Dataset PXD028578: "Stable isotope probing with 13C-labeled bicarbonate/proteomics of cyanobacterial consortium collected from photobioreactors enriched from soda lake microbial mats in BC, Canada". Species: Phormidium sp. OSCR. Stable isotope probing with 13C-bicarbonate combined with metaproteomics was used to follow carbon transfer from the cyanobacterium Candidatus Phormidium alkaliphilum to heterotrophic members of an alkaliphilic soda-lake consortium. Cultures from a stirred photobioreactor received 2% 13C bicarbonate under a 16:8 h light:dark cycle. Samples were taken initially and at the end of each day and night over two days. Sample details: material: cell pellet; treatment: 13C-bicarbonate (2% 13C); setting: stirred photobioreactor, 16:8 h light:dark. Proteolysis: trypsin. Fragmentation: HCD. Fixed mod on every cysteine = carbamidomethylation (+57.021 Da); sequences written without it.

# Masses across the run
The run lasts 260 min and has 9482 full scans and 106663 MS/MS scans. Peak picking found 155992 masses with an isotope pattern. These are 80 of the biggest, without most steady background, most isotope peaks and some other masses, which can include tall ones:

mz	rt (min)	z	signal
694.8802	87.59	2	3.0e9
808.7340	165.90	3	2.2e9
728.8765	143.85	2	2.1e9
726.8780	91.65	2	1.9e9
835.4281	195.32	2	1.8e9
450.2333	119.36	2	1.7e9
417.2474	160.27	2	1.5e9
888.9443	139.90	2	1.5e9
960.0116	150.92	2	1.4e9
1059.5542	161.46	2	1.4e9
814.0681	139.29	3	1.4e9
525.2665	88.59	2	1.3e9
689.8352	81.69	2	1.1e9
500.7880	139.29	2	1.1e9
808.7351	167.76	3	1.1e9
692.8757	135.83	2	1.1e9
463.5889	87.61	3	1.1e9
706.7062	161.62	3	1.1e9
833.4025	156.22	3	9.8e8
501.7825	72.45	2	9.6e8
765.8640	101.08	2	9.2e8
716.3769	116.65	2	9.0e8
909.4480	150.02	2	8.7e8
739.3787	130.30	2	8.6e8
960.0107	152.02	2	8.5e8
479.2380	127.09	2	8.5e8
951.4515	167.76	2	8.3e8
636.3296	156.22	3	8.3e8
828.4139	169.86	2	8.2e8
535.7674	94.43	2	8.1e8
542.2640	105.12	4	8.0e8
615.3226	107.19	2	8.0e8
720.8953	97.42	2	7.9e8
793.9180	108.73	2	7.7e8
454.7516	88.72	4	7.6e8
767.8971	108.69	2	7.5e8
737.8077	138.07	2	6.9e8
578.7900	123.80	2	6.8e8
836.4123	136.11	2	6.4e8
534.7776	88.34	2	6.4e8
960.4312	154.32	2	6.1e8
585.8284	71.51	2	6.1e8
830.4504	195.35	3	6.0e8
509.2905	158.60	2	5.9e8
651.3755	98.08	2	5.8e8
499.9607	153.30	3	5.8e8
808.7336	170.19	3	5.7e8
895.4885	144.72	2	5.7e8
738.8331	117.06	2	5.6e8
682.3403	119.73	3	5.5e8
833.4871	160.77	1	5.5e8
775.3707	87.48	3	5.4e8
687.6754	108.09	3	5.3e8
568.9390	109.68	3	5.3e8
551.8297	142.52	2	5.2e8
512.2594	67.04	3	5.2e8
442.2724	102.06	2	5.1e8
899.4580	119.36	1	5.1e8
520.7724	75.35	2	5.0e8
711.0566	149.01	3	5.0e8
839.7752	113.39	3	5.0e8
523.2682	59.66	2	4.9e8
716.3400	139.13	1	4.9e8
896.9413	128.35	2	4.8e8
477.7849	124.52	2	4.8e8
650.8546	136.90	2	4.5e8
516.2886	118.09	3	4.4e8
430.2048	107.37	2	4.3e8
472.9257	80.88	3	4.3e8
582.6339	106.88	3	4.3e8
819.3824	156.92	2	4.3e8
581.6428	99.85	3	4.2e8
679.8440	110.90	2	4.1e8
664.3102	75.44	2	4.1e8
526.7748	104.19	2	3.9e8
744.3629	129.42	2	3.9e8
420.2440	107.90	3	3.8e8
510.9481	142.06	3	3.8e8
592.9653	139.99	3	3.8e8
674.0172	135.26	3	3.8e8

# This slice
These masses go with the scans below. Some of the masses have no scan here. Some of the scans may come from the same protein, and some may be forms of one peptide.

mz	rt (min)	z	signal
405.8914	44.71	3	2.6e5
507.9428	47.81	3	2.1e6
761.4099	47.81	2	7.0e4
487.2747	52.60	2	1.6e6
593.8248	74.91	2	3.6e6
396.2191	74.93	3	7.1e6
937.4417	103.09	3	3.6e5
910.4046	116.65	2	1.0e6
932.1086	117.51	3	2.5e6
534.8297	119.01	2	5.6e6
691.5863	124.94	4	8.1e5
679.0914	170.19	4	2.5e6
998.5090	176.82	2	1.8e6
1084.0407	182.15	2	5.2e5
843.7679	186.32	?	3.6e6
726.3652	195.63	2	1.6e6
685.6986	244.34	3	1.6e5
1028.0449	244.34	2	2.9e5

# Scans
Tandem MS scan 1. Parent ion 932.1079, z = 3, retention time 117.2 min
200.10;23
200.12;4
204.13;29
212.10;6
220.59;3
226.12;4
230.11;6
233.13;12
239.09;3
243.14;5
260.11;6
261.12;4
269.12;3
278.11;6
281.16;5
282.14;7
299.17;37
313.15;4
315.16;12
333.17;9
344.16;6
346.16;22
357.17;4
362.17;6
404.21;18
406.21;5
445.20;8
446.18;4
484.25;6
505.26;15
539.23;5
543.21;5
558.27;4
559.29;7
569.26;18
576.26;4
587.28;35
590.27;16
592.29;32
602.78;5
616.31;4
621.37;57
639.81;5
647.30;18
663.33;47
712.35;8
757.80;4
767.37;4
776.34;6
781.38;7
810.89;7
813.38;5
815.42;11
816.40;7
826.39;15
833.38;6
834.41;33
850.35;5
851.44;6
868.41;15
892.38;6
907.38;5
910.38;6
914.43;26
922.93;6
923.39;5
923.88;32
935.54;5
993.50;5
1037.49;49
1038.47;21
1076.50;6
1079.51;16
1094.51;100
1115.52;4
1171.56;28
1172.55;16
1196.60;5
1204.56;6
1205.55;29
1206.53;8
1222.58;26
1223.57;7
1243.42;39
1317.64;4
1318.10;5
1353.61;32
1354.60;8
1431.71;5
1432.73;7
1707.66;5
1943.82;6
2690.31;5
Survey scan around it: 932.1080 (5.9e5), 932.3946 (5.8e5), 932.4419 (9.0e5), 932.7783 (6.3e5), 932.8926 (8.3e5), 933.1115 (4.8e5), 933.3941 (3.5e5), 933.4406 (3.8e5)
Assignment: QAVYNKFPYTTQMQGPNYASTAEGK, confident
Fragment annotation: 204.13 y2, 333.17 y3, 404.21 y4, 505.26 y5, 592.29 y6, 663.33 y7, 826.39 y8, 1037.49 y10, 1094.51 y11, 1222.58 y12, 1353.61 y13, 200.10 b2, 299.17 b3, 851.44 b7, 315.16 y3-18, 1076.50 y11-18, 1204.56 y12-18, 1205.55 y12-17, 602.78 y12-18^2, 833.38 y16-18^2, 281.16 b3-18, 282.14 b3-17, 445.20 b4-17, 558.27 b5-18, 834.41 b7-17, 712.35 b12-18^2, 212.10 internal-PN, 230.11 internal-TQ, 233.13 internal-PY-28, 243.14 internal-NK, 260.11 internal-QM, 261.12 internal-PY, 278.11 internal-YN, 344.16 internal-PYT-18, 362.17 internal-PYT, 406.21 internal-YNK

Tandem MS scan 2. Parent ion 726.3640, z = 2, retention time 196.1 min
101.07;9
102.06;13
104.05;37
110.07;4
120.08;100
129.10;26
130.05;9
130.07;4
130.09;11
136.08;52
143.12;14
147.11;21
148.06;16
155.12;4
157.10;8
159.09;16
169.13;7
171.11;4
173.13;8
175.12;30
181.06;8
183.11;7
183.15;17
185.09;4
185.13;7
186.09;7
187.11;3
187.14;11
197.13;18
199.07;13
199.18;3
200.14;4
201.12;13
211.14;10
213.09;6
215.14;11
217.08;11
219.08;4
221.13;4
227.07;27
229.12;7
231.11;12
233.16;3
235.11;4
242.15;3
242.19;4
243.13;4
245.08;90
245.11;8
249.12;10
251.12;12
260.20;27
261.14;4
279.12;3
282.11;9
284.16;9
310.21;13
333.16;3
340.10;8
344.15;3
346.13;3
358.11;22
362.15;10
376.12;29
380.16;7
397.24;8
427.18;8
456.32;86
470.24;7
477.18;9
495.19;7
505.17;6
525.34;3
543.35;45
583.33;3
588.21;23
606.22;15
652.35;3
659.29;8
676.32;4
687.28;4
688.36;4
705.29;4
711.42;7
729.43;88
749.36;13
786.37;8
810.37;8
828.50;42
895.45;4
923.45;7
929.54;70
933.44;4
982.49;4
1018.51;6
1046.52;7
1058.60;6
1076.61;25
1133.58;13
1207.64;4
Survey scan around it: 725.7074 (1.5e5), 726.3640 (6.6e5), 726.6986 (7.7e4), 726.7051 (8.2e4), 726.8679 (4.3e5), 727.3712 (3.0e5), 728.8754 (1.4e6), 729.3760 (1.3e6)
Assignment: EDMFTVWSPVLK, confident
Fragment annotation: 147.11 y1, 260.20 y2, 456.32 y4, 543.35 y5, 729.43 y6, 828.50 y7, 929.54 y8, 1076.61 y9, 245.08 b2, 376.12 b3, 129.10 y1-18, 130.09 y1-17, 242.19 y2-18, 525.34 y5-18, 711.42 y6-18, 1058.60 y9-18, 227.07 b2-18, 358.11 b3-18, 505.17 b4-18, 606.22 b5-18, 705.29 b6-18, 102.06 a1, 217.08 a2, 157.10 internal-SP-28, 169.13 internal-PV-28, 173.13 internal-TV-28, 183.11 internal-TV-18, 185.09 internal-SP, 197.13 internal-PV, 201.12 internal-TV, 221.13 internal-FT-28, 231.11 internal-FT-18, 249.12 internal-FT, 251.12 internal-MF-28, 279.12 internal-MF, 284.16 internal-SPV, 310.21 internal-PVL, 362.15 internal-MFT-18, 380.16 internal-MFT, 397.24 internal-SPVL, 470.24 internal-VWSP, 495.19 internal-DMFT, 104.05 immonium M, 120.08 immonium F, 159.09 immonium W

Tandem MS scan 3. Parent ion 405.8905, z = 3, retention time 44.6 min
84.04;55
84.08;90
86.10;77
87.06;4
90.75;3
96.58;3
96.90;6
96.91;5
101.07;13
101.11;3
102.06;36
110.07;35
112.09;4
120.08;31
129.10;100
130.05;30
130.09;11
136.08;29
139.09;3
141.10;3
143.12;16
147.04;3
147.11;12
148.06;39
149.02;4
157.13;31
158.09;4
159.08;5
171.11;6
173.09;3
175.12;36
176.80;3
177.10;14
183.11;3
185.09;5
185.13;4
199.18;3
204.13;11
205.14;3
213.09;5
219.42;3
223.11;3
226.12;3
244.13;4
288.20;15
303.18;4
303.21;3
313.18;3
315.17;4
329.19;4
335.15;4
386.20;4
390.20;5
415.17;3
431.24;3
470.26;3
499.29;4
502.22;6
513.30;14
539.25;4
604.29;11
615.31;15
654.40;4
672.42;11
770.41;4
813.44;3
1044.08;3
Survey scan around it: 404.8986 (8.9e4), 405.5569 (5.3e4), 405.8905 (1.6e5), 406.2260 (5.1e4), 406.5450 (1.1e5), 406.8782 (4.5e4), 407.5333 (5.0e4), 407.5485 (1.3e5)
Assignment: unknown

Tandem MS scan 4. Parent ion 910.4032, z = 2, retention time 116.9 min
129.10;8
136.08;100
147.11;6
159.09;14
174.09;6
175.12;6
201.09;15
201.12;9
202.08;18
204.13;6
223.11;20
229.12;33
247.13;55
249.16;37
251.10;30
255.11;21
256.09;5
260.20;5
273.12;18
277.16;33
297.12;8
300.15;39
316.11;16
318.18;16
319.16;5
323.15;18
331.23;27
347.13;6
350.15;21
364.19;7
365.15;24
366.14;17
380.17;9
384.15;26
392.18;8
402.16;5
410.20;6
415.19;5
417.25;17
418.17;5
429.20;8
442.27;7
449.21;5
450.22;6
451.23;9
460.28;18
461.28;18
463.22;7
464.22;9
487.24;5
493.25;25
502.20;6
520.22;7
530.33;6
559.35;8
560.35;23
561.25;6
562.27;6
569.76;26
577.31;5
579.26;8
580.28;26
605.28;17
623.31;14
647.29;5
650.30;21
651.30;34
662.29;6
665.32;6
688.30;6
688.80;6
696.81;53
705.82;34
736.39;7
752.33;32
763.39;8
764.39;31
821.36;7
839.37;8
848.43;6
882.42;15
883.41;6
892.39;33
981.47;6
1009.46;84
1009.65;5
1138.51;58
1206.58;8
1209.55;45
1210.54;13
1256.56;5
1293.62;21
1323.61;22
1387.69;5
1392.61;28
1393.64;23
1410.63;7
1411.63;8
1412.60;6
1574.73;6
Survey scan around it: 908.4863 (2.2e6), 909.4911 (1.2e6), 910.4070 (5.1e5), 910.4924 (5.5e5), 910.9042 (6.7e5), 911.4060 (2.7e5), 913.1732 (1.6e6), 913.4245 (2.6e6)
Assignment: ANHGLSGDSAVEANSYLD, probable
Fragment annotation: 247.13 y2, 410.20 y3, 981.47 y9, 323.15 b3, 380.17 b4, 493.25 b5, 580.28 b6, 752.33 b8, 839.37 b9, 1009.46 b11, 1138.51 b12, 569.76 b12^2, 1209.55 b13, 605.28 b13^2, 1323.61 b14, 662.29 b14^2, 1410.63 b15, 705.82 b15^2, 229.12 y2-18, 392.18 y3-18, 562.27 b6-18, 821.36 b9-18, 892.39 b10-18, 561.25 b12-17^2, 1392.61 b15-18, 696.81 b15-18^2, 174.09 internal-NS-28, 201.09 internal-EA, 201.12 internal-LS, 202.08 internal-NS, 223.11 internal-SY-28, 249.16 internal-YL-28, 251.10 internal-SY, 255.11 internal-ANS-18, 273.12 internal-ANS, 277.16 internal-YL, 300.15 internal-AVE, 347.13 internal-NSY-18, 364.19 internal-SYL, 365.15 internal-NSY, 402.16 internal-EANS, 136.08 immonium Y, 1411.63 b15 M+1

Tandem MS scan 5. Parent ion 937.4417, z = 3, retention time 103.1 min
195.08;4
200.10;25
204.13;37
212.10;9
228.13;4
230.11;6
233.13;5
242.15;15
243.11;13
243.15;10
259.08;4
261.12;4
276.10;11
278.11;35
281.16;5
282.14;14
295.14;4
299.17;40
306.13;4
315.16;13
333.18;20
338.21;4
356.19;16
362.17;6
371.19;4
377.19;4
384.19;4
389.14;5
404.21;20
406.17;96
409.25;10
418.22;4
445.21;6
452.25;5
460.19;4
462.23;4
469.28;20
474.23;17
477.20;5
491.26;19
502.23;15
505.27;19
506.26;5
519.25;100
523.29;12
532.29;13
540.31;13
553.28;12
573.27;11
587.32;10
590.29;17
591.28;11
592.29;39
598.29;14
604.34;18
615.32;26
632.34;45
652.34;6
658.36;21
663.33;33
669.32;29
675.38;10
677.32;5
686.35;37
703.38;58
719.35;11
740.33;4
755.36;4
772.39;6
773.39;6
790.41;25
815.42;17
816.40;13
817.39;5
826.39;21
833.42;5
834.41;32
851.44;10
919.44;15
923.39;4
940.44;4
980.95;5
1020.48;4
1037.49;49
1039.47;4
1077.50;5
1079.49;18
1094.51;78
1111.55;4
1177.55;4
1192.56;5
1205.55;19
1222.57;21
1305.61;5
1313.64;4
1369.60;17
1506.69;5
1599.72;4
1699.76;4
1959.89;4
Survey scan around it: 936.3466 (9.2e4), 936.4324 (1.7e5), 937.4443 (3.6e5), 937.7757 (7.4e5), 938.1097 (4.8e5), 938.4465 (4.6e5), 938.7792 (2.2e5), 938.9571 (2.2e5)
Compared with scan 1, this peptide measures about 16.00 Da heavier. The peaks in common include scan 1's y4, y5, y6, y7, y8, y10, y11 and y12. Shifted by that mass: scan 1's y13 to 1369.60.
Assignment: QAVYNKFPYTTQM[Oxidation]QGPNYASTAEGK, confident
Fragment annotation: 204.13 y2, 333.18 y3, 404.21 y4, 505.27 y5, 592.29 y6, 663.33 y7, 826.39 y8, 940.44 y9, 1037.49 y10, 1094.51 y11, 1222.57 y12, 1369.60 y13, 1699.76 y16, 200.10 b2, 299.17 b3, 462.23 b4, 851.44 b7, 1111.55 b9, 1313.64 b11, 315.16 y3-18, 1205.55 y12-17, 1305.61 y13-64, 740.33 y14-18^2, 923.39 y17-17^2, 281.16 b3-18, 282.14 b3-17, 445.21 b4-17, 834.41 b7-17, 598.29 b10-17^2, 212.10 internal-PN, 230.11 internal-TQ, 233.13 internal-PY-28, 243.15 internal-NK, 261.12 internal-PY, 276.10 internal-QM[Oxidation], 278.11 internal-YN, 362.17 internal-PYT, 553.28 internal-YNKF, 591.28 internal-PYTTQ

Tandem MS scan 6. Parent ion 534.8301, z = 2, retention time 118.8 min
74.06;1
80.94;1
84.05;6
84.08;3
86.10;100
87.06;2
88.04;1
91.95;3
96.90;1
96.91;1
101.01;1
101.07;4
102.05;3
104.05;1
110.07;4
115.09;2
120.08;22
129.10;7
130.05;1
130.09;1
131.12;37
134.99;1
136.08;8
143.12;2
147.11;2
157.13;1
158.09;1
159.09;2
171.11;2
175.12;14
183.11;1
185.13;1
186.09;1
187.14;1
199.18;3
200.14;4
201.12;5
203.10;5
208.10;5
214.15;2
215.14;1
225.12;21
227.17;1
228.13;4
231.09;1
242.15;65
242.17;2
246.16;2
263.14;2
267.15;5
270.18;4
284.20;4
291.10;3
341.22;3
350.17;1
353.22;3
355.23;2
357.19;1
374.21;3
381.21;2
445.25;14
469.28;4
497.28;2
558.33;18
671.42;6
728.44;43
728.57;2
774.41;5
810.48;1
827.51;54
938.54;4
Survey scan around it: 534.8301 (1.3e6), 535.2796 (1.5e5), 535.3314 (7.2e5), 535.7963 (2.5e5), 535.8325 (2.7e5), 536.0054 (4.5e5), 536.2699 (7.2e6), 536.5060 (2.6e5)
Assignment: LQVGLLAQAR, confident
From: DUF1517 domain-containing protein (NIES30_15135, A0A1U7J3L6, Phormidium tenue)
Fragment annotation: 175.12 y1, 246.16 y2, 374.21 y3, 445.25 y4, 558.33 y5, 671.42 y6, 728.44 y7, 827.51 y8, 242.15 b2, 341.22 b3, 158.09 y1-17, 357.19 y3-17, 810.48 y8-17, 938.54 y9-17, 225.12 b2-17, 381.21 b4-17, 214.15 a2, 143.12 internal-GL-28, 157.13 internal-LA-28, 171.11 internal-GL, 185.13 internal-LA, 199.18 internal-LL-28, 200.14 internal-QV-28, 227.17 internal-LL, 228.13 internal-QV, 270.18 internal-VGL, 284.20 internal-GLL, 355.23 internal-GLLA, 84.05 immonium Q-17, 86.10 immonium L/I, 101.07 immonium Q

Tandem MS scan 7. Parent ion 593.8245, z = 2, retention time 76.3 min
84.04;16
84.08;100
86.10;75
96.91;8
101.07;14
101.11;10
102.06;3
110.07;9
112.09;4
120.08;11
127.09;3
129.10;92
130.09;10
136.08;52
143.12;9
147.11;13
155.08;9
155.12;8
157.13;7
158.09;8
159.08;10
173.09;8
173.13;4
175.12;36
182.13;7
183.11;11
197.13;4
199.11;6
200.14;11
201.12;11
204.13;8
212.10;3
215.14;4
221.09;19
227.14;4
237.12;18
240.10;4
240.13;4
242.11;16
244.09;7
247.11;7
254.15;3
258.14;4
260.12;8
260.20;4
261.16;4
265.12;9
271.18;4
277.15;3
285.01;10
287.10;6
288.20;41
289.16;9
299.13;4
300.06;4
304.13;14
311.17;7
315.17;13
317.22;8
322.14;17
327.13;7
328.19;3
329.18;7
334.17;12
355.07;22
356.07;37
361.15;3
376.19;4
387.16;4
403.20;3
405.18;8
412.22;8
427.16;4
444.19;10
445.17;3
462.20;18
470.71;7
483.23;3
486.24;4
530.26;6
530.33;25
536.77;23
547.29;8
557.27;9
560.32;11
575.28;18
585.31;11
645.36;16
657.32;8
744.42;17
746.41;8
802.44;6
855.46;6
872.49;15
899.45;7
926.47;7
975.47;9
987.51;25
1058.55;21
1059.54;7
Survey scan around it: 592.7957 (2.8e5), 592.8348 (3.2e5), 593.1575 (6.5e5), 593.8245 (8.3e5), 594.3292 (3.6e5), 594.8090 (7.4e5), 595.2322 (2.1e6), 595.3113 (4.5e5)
Assignment: KADQVDLEIR, confident
Fragment annotation: 175.12 y1, 288.20 y2, 530.33 y4, 645.36 y5, 744.42 y6, 872.49 y7, 987.51 y8, 1058.55 y9, 200.14 b2, 315.17 b3, 657.32 b6, 899.45 b8, 158.09 y1-17, 271.18 y2-17, 855.46 y7-17, 182.13 b2-18, 183.11 b2-17, 101.11 a1, 585.31 p-17^2, 328.19 internal-VDL, 84.04 immonium E-18, 84.08 immonium K-17, 86.10 immonium L/I, 101.07 immonium Q, 102.06 immonium E, 112.09 immonium R-17

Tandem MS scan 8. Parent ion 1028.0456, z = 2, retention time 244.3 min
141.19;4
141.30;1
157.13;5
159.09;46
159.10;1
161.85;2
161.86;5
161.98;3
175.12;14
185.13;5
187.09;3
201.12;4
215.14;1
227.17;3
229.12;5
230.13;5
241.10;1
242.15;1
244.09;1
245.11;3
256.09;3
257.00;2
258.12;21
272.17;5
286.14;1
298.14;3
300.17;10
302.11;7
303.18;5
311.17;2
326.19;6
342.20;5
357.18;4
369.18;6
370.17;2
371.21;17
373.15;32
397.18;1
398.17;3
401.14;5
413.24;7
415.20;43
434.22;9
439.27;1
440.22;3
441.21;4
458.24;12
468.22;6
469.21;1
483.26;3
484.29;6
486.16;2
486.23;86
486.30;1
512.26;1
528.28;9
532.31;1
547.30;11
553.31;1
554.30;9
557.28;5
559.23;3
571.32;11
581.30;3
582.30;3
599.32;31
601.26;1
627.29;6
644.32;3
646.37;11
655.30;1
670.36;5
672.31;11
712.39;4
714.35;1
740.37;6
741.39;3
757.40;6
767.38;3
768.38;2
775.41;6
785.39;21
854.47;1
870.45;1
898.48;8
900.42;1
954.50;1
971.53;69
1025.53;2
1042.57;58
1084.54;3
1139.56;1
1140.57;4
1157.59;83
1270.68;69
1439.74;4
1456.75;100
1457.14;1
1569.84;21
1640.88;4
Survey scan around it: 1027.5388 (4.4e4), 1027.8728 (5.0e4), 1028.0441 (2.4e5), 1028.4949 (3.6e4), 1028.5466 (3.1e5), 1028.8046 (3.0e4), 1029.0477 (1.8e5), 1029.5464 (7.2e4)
Assignment: LDWAIWLDAPVEVLMQR, confident
Fragment annotation: 175.12 y1, 303.18 y2, 434.22 y3, 547.30 y4, 646.37 y5, 775.41 y6, 971.53 y8, 1042.57 y9, 1157.59 y10, 1270.68 y11, 1456.75 y12, 1569.84 y13, 1640.88 y14, 229.12 b2, 415.20 b3, 486.23 b4, 599.32 b5, 785.39 b6, 898.48 b7, 1084.54 b9, 757.40 y6-18, 954.50 y8-17, 1025.53 y9-17, 1140.57 y10-17, 397.18 b3-18, 468.22 b4-18, 581.30 b5-18, 767.38 b6-18, 201.12 a2, 458.24 a4, 571.32 a5, 157.13 internal-AI-28, 185.13 internal-AI, 230.13 internal-WA-28, 258.12 internal-WA, 272.17 internal-IW-28, 300.17 internal-IW, 302.11 internal-DW, 342.20 internal-EVL, 371.21 internal-WAI, 373.15 internal-DWA, 484.29 internal-AIWL, 528.28 internal-IWLD, 557.28 internal-WAIW, 159.09 immonium W

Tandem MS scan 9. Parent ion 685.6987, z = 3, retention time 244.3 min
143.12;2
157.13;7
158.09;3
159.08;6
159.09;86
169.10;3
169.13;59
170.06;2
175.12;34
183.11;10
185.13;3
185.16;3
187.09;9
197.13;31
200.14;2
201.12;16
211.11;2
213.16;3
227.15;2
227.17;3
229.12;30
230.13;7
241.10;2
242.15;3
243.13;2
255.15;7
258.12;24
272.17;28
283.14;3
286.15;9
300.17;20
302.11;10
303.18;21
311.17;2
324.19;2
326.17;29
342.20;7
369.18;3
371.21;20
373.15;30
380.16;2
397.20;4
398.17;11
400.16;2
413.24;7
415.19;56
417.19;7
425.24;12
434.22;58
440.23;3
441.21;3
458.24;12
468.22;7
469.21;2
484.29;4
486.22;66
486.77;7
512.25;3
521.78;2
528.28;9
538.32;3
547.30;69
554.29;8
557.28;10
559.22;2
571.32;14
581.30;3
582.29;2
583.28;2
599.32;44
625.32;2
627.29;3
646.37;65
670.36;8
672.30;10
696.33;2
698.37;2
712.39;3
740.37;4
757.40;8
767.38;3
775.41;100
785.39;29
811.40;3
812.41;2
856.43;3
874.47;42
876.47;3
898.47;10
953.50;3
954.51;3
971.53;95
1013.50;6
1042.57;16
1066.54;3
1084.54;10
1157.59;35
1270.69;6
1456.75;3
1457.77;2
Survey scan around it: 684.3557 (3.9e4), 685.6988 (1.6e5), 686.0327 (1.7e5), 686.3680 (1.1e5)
The same neutral mass as scan 8, in a different charge state and at about the same time. Recurring here: scan 8's y3, y4, y5, y6, y8, y9, y10 and y12.
Assignment: LDWAIWLDAPVEVLMQR, confident
Fragment annotation: 175.12 y1, 303.18 y2, 434.22 y3, 547.30 y4, 646.37 y5, 775.41 y6, 874.47 y7, 971.53 y8, 1042.57 y9, 521.78 y9^2, 1157.59 y10, 1456.75 y12, 229.12 b2, 415.19 b3, 599.32 b5, 785.39 b6, 898.47 b7, 1013.50 b8, 1084.54 b9, 158.09 y1-17, 286.15 y2-17, 417.19 y3-17, 757.40 y6-18, 954.51 y8-17, 211.11 b2-18, 468.22 b4-18, 581.30 b5-18, 767.38 b6-18, 1066.54 b9-18, 201.12 a2, 571.32 a5, 157.13 internal-AI-28, 169.10 internal-AP, 169.13 internal-PV-28, 185.13 internal-AI, 185.16 internal-VL-28, 197.13 internal-PV, 213.16 internal-VL, 230.13 internal-WA-28, 258.12 internal-WA, 272.17 internal-IW-28, 300.17 internal-IW, 302.11 internal-DW, 324.19 internal-EVL-18, 326.17 internal-PVE, 342.20 internal-EVL, 371.21 internal-WAI, 373.15 internal-DWA, 425.24 internal-PVEV, 484.29 internal-AIWL, 528.28 internal-IWLD, 538.32 internal-PVEVL, 159.09 immonium W

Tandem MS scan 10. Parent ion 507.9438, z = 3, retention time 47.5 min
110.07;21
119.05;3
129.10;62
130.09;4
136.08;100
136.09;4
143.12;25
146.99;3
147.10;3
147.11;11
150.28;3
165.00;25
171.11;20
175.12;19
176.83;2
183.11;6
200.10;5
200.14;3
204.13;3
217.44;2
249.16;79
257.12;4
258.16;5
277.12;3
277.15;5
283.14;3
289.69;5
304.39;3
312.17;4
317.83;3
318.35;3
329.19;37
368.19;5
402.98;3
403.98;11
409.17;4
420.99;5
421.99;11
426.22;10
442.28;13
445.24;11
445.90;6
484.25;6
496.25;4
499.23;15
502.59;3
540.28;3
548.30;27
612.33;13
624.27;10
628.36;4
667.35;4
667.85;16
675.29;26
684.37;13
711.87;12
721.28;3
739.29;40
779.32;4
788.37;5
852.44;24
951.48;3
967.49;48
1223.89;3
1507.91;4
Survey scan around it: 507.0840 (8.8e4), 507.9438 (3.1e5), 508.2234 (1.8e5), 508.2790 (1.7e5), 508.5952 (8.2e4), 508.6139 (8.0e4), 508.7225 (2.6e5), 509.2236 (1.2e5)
Assignment: VAQGAKPGEGGQLPGR, confident
Fragment annotation: 175.12 y1, 329.19 y3, 442.28 y4, 684.37 y7, 967.49 y10, 484.25 y10^2, 548.30 y11^2, 612.33 y13^2, 711.87 y15^2, 171.11 b2, 312.17 y3-17, 277.15 y5-17^2, 667.35 y7-17, 852.44 y9-18, 667.85 y14-17^2, 143.12 a2, 257.12 internal-AQG

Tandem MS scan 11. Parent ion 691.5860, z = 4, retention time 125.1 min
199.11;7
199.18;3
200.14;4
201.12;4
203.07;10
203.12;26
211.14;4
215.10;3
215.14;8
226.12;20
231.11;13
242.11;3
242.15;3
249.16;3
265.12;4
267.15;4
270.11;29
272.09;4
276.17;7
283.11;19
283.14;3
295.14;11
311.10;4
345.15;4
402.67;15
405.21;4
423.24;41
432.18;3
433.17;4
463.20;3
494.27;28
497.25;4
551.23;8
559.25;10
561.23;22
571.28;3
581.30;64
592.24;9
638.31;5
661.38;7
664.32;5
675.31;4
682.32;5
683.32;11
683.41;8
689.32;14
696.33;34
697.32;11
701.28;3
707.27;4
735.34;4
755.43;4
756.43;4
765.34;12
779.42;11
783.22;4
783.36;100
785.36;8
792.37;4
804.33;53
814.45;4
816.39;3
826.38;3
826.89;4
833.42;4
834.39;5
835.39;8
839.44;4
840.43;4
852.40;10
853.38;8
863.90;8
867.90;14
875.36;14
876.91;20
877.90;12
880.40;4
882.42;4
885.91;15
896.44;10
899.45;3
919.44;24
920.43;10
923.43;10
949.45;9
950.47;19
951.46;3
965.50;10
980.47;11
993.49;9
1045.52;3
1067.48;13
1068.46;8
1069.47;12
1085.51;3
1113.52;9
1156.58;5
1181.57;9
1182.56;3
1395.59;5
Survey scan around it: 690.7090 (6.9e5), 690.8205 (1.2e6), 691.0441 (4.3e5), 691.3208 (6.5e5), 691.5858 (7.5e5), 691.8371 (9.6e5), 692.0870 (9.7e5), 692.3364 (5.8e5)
Assignment: MVKPYQGDPQMGHLSTPISDSAFTR, confident
Fragment annotation: 276.17 y2, 423.24 y3, 494.27 y4, 581.30 y5, 696.33 y6, 783.36 y7, 896.44 y8, 993.49 y9, 497.25 y9^2, 1181.57 y11, 980.47 y18^2, 231.11 b2, 919.44 b8, 735.34 b13^2, 835.39 b15^2, 885.91 b16^2, 765.34 y7-18, 826.38 b15-18^2, 826.89 b15-17^2, 876.91 b16-18^2, 203.12 a2, 199.11 internal-TP, 201.12 internal-LS, 203.07 internal-SD, 211.14 internal-PI, 226.12 internal-PQ, 270.11 internal-GDP, 551.23 internal-PQMGH, 561.23 internal-PYQGD, 664.32 internal-PQMGHL

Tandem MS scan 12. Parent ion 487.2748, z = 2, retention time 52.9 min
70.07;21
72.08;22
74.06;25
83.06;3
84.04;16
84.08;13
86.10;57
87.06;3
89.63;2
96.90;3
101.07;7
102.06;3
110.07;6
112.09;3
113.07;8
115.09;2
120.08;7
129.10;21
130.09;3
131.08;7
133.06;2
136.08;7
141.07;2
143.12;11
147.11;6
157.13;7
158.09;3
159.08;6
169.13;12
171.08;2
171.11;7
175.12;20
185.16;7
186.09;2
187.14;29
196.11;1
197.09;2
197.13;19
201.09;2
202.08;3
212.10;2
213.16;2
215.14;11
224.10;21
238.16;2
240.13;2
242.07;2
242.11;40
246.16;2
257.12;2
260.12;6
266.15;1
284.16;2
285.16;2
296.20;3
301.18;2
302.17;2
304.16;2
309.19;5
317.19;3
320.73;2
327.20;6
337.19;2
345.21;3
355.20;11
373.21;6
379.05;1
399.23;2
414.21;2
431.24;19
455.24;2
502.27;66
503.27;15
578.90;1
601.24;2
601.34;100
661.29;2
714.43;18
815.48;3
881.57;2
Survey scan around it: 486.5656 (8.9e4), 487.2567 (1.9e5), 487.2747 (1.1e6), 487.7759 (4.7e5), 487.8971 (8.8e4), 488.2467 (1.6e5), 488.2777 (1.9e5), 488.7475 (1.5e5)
Assignment: ASTIVANAAR, confident
Fragment annotation: 175.12 y1, 246.16 y2, 317.19 y3, 431.24 y4, 502.27 y5, 601.34 y6, 301.18 y6^2, 714.43 y7, 815.48 y8, 159.08 b2, 260.12 b3, 373.21 b4, 158.09 y1-17, 414.21 y4-17, 399.23 y8-18^2, 141.07 b2-18, 242.11 b3-18, 355.20 b4-18, 131.08 a2, 345.21 a4, 143.12 internal-VA-28, 171.11 internal-VA, 185.16 internal-IV-28, 186.09 internal-AN, 187.14 internal-TI-28, 197.13 internal-TI-18, 213.16 internal-IV, 215.14 internal-TI, 257.12 internal-ANA, 285.16 internal-VAN, 72.08 immonium V, 74.06 immonium T, 86.10 immonium L/I, 87.06 immonium N, 112.09 immonium R-17

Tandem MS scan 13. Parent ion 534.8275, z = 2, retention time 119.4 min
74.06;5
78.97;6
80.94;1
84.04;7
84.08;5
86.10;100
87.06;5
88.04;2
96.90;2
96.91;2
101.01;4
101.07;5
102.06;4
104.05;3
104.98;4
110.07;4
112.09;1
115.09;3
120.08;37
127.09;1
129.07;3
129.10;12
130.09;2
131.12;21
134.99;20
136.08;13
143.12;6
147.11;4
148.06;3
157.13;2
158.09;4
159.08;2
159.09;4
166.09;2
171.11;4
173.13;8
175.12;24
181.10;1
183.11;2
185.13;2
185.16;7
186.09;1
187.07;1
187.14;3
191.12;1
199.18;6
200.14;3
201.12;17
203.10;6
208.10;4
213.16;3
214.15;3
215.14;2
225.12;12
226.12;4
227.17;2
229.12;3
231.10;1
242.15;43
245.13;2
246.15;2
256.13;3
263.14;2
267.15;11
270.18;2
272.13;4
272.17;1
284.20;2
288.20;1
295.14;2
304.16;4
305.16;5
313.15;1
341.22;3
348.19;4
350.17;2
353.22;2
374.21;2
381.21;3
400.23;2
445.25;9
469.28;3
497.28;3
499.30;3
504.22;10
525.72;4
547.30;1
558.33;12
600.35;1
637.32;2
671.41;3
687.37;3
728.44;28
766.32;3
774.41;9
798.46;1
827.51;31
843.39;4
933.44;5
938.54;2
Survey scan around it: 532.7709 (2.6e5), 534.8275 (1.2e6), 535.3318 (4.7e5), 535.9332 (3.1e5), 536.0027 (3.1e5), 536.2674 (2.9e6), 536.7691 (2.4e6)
The same precursor as scan 6. The peaks in common include scan 6's y1, y2, y3, y4, y5, y6, y7 and y8.
Assignment: LQVGLLAQAR, confident
From: DUF1517 domain-containing protein (NIES30_15135, A0A1U7J3L6, Phormidium tenue)
Fragment annotation: 175.12 y1, 246.15 y2, 374.21 y3, 445.25 y4, 558.33 y5, 671.41 y6, 728.44 y7, 827.51 y8, 242.15 b2, 341.22 b3, 158.09 y1-17, 938.54 y9-17, 225.12 b2-17, 381.21 b4-17, 214.15 a2, 143.12 internal-GL-28, 157.13 internal-LA-28, 171.11 internal-GL, 185.13 internal-LA, 199.18 internal-LL-28, 227.17 internal-LL, 270.18 internal-VGL, 284.20 internal-GLL, 84.04 immonium Q-17, 86.10 immonium L/I, 101.07 immonium Q, 112.09 immonium R-17

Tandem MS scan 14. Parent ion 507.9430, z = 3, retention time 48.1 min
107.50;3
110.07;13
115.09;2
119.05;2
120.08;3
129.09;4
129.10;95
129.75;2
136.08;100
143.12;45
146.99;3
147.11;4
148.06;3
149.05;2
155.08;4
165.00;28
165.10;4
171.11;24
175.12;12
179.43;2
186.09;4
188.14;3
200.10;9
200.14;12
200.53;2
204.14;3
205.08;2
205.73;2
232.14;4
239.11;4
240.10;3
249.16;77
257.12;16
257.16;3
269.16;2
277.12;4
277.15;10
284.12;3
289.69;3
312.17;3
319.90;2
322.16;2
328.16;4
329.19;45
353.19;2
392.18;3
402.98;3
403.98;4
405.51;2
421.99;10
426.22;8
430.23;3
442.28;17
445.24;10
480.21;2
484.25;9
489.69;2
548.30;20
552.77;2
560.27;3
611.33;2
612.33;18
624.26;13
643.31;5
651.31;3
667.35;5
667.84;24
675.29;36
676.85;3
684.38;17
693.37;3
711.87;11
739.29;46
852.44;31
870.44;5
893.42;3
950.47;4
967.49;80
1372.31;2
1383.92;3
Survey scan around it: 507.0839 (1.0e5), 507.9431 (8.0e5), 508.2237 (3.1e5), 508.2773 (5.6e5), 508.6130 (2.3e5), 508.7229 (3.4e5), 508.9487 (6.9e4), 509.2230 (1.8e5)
The same precursor as scan 10. Shared peaks include scan 10's y3, y4, y7, y10, y10^2, y11^2, y13^2 and y15^2.
Assignment: VAQGAKPGEGGQLPGR, confident
Fragment annotation: 175.12 y1, 232.14 y2, 329.19 y3, 165.10 y3^2, 442.28 y4, 684.38 y7, 870.44 y9, 967.49 y10, 484.25 y10^2, 548.30 y11^2, 612.33 y13^2, 711.87 y15^2, 171.11 b2, 312.17 y3-17, 667.35 y7-17, 950.47 y10-17, 667.84 y14-17^2, 269.16 b6-18^2, 143.12 a2, 257.12 internal-AQG, 257.16 internal-GAK, 284.12 internal-PGE, 328.16 internal-AQGA
Probable second peptide in the scan: YLDGSAM[Oxidation]DK/2 at m/z 508.22, with 147.11 y1, 277.15 b2, 392.18 b3, 480.21 y4, 624.26 y6, 739.29 y7

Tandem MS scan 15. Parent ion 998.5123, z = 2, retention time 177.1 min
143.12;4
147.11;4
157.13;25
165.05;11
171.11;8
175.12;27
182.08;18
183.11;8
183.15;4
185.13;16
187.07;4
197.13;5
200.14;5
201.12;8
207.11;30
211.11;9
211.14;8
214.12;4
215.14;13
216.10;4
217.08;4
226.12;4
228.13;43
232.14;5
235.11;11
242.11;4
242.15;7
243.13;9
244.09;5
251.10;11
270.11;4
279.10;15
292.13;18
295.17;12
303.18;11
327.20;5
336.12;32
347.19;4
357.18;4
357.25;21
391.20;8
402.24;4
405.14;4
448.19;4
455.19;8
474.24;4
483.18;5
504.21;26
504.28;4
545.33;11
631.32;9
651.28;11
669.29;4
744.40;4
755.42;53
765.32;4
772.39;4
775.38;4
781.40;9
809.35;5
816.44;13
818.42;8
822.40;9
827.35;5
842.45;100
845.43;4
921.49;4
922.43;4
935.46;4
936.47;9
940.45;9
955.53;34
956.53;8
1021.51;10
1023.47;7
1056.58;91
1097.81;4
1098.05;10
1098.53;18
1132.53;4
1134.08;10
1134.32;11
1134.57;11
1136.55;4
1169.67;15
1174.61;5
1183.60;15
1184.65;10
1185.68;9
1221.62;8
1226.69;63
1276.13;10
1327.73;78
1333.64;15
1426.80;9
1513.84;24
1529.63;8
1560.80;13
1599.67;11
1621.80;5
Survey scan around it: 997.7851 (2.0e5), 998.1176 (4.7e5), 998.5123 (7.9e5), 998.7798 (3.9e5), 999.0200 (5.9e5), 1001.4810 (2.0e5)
Assignment: DYGFSVTGITISPQQVQR, confident
Fragment annotation: 175.12 y1, 303.18 y2, 402.24 y3, 755.42 y6, 842.45 y7, 955.53 y8, 1056.58 y9, 1169.67 y10, 1226.69 y11, 1327.73 y12, 1426.80 y13, 1513.84 y14, 279.10 b2, 336.12 b3, 483.18 b4, 669.29 b6, 827.35 b8, 940.45 b9, 651.28 b6-18, 809.35 b8-18, 922.43 b9-18, 1023.47 b10-18, 1136.55 b11-18, 251.10 a2, 455.19 a4, 143.12 internal-GI-28, 171.11 internal-GI, 183.11 internal-VT-18, 197.13 internal-IT-18, 200.14 internal-QV-28, 201.12 internal-VT, 207.11 internal-FS-28, 215.14 internal-IT, 226.12 internal-PQ, 228.13 internal-QV, 235.11 internal-FS, 292.13 internal-GFS, 391.20 internal-GFSV

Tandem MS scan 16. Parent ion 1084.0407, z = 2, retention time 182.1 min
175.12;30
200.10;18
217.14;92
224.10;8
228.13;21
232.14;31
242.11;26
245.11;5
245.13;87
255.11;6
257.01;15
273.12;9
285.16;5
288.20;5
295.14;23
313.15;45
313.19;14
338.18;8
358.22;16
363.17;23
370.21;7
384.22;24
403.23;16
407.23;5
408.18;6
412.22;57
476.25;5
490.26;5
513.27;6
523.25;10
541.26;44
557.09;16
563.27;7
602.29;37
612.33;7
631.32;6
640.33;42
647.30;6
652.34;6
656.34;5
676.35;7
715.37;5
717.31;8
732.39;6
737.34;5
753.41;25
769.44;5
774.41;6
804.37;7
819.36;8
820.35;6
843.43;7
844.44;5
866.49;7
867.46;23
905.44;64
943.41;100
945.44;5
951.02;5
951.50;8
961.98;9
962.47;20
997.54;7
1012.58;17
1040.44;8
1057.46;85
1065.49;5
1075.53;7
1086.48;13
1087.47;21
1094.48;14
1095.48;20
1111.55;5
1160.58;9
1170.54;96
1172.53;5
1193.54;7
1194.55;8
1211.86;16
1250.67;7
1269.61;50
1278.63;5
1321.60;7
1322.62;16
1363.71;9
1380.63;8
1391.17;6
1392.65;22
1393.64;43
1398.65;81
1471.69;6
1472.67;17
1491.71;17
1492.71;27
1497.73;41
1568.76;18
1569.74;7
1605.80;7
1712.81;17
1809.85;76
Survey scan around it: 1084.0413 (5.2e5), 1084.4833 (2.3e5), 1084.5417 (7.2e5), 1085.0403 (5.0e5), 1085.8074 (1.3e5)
Assignment: unassigned

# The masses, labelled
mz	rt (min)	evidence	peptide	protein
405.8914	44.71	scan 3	unknown	-
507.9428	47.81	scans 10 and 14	VAQGAKPGEGGQLPGR	-
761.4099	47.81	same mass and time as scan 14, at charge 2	VAQGAKPGEGGQLPGR	-
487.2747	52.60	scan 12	ASTIVANAAR	-
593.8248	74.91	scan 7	KADQVDLEIR	-
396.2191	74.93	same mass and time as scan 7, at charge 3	KADQVDLEIR	-
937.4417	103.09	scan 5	QAVYNKFPYTTQM[Oxidation]QGPNYASTAEGK	-
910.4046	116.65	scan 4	ANHGLSGDSAVEANSYLD	-
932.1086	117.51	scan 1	QAVYNKFPYTTQMQGPNYASTAEGK	-
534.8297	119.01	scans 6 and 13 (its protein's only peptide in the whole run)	LQVGLLAQAR	DUF1517 domain-containing protein (A0A1U7J3L6) (rests on one peptide)
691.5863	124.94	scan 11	MVKPYQGDPQMGHLSTPISDSAFTR	-
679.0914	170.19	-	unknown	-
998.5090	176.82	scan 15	DYGFSVTGITISPQQVQR	-
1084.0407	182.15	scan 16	unknown	-
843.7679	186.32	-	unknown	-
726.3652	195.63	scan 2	EDMFTVWSPVLK	-
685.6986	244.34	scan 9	LDWAIWLDAPVEVLMQR	-
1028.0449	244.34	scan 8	LDWAIWLDAPVEVLMQR	-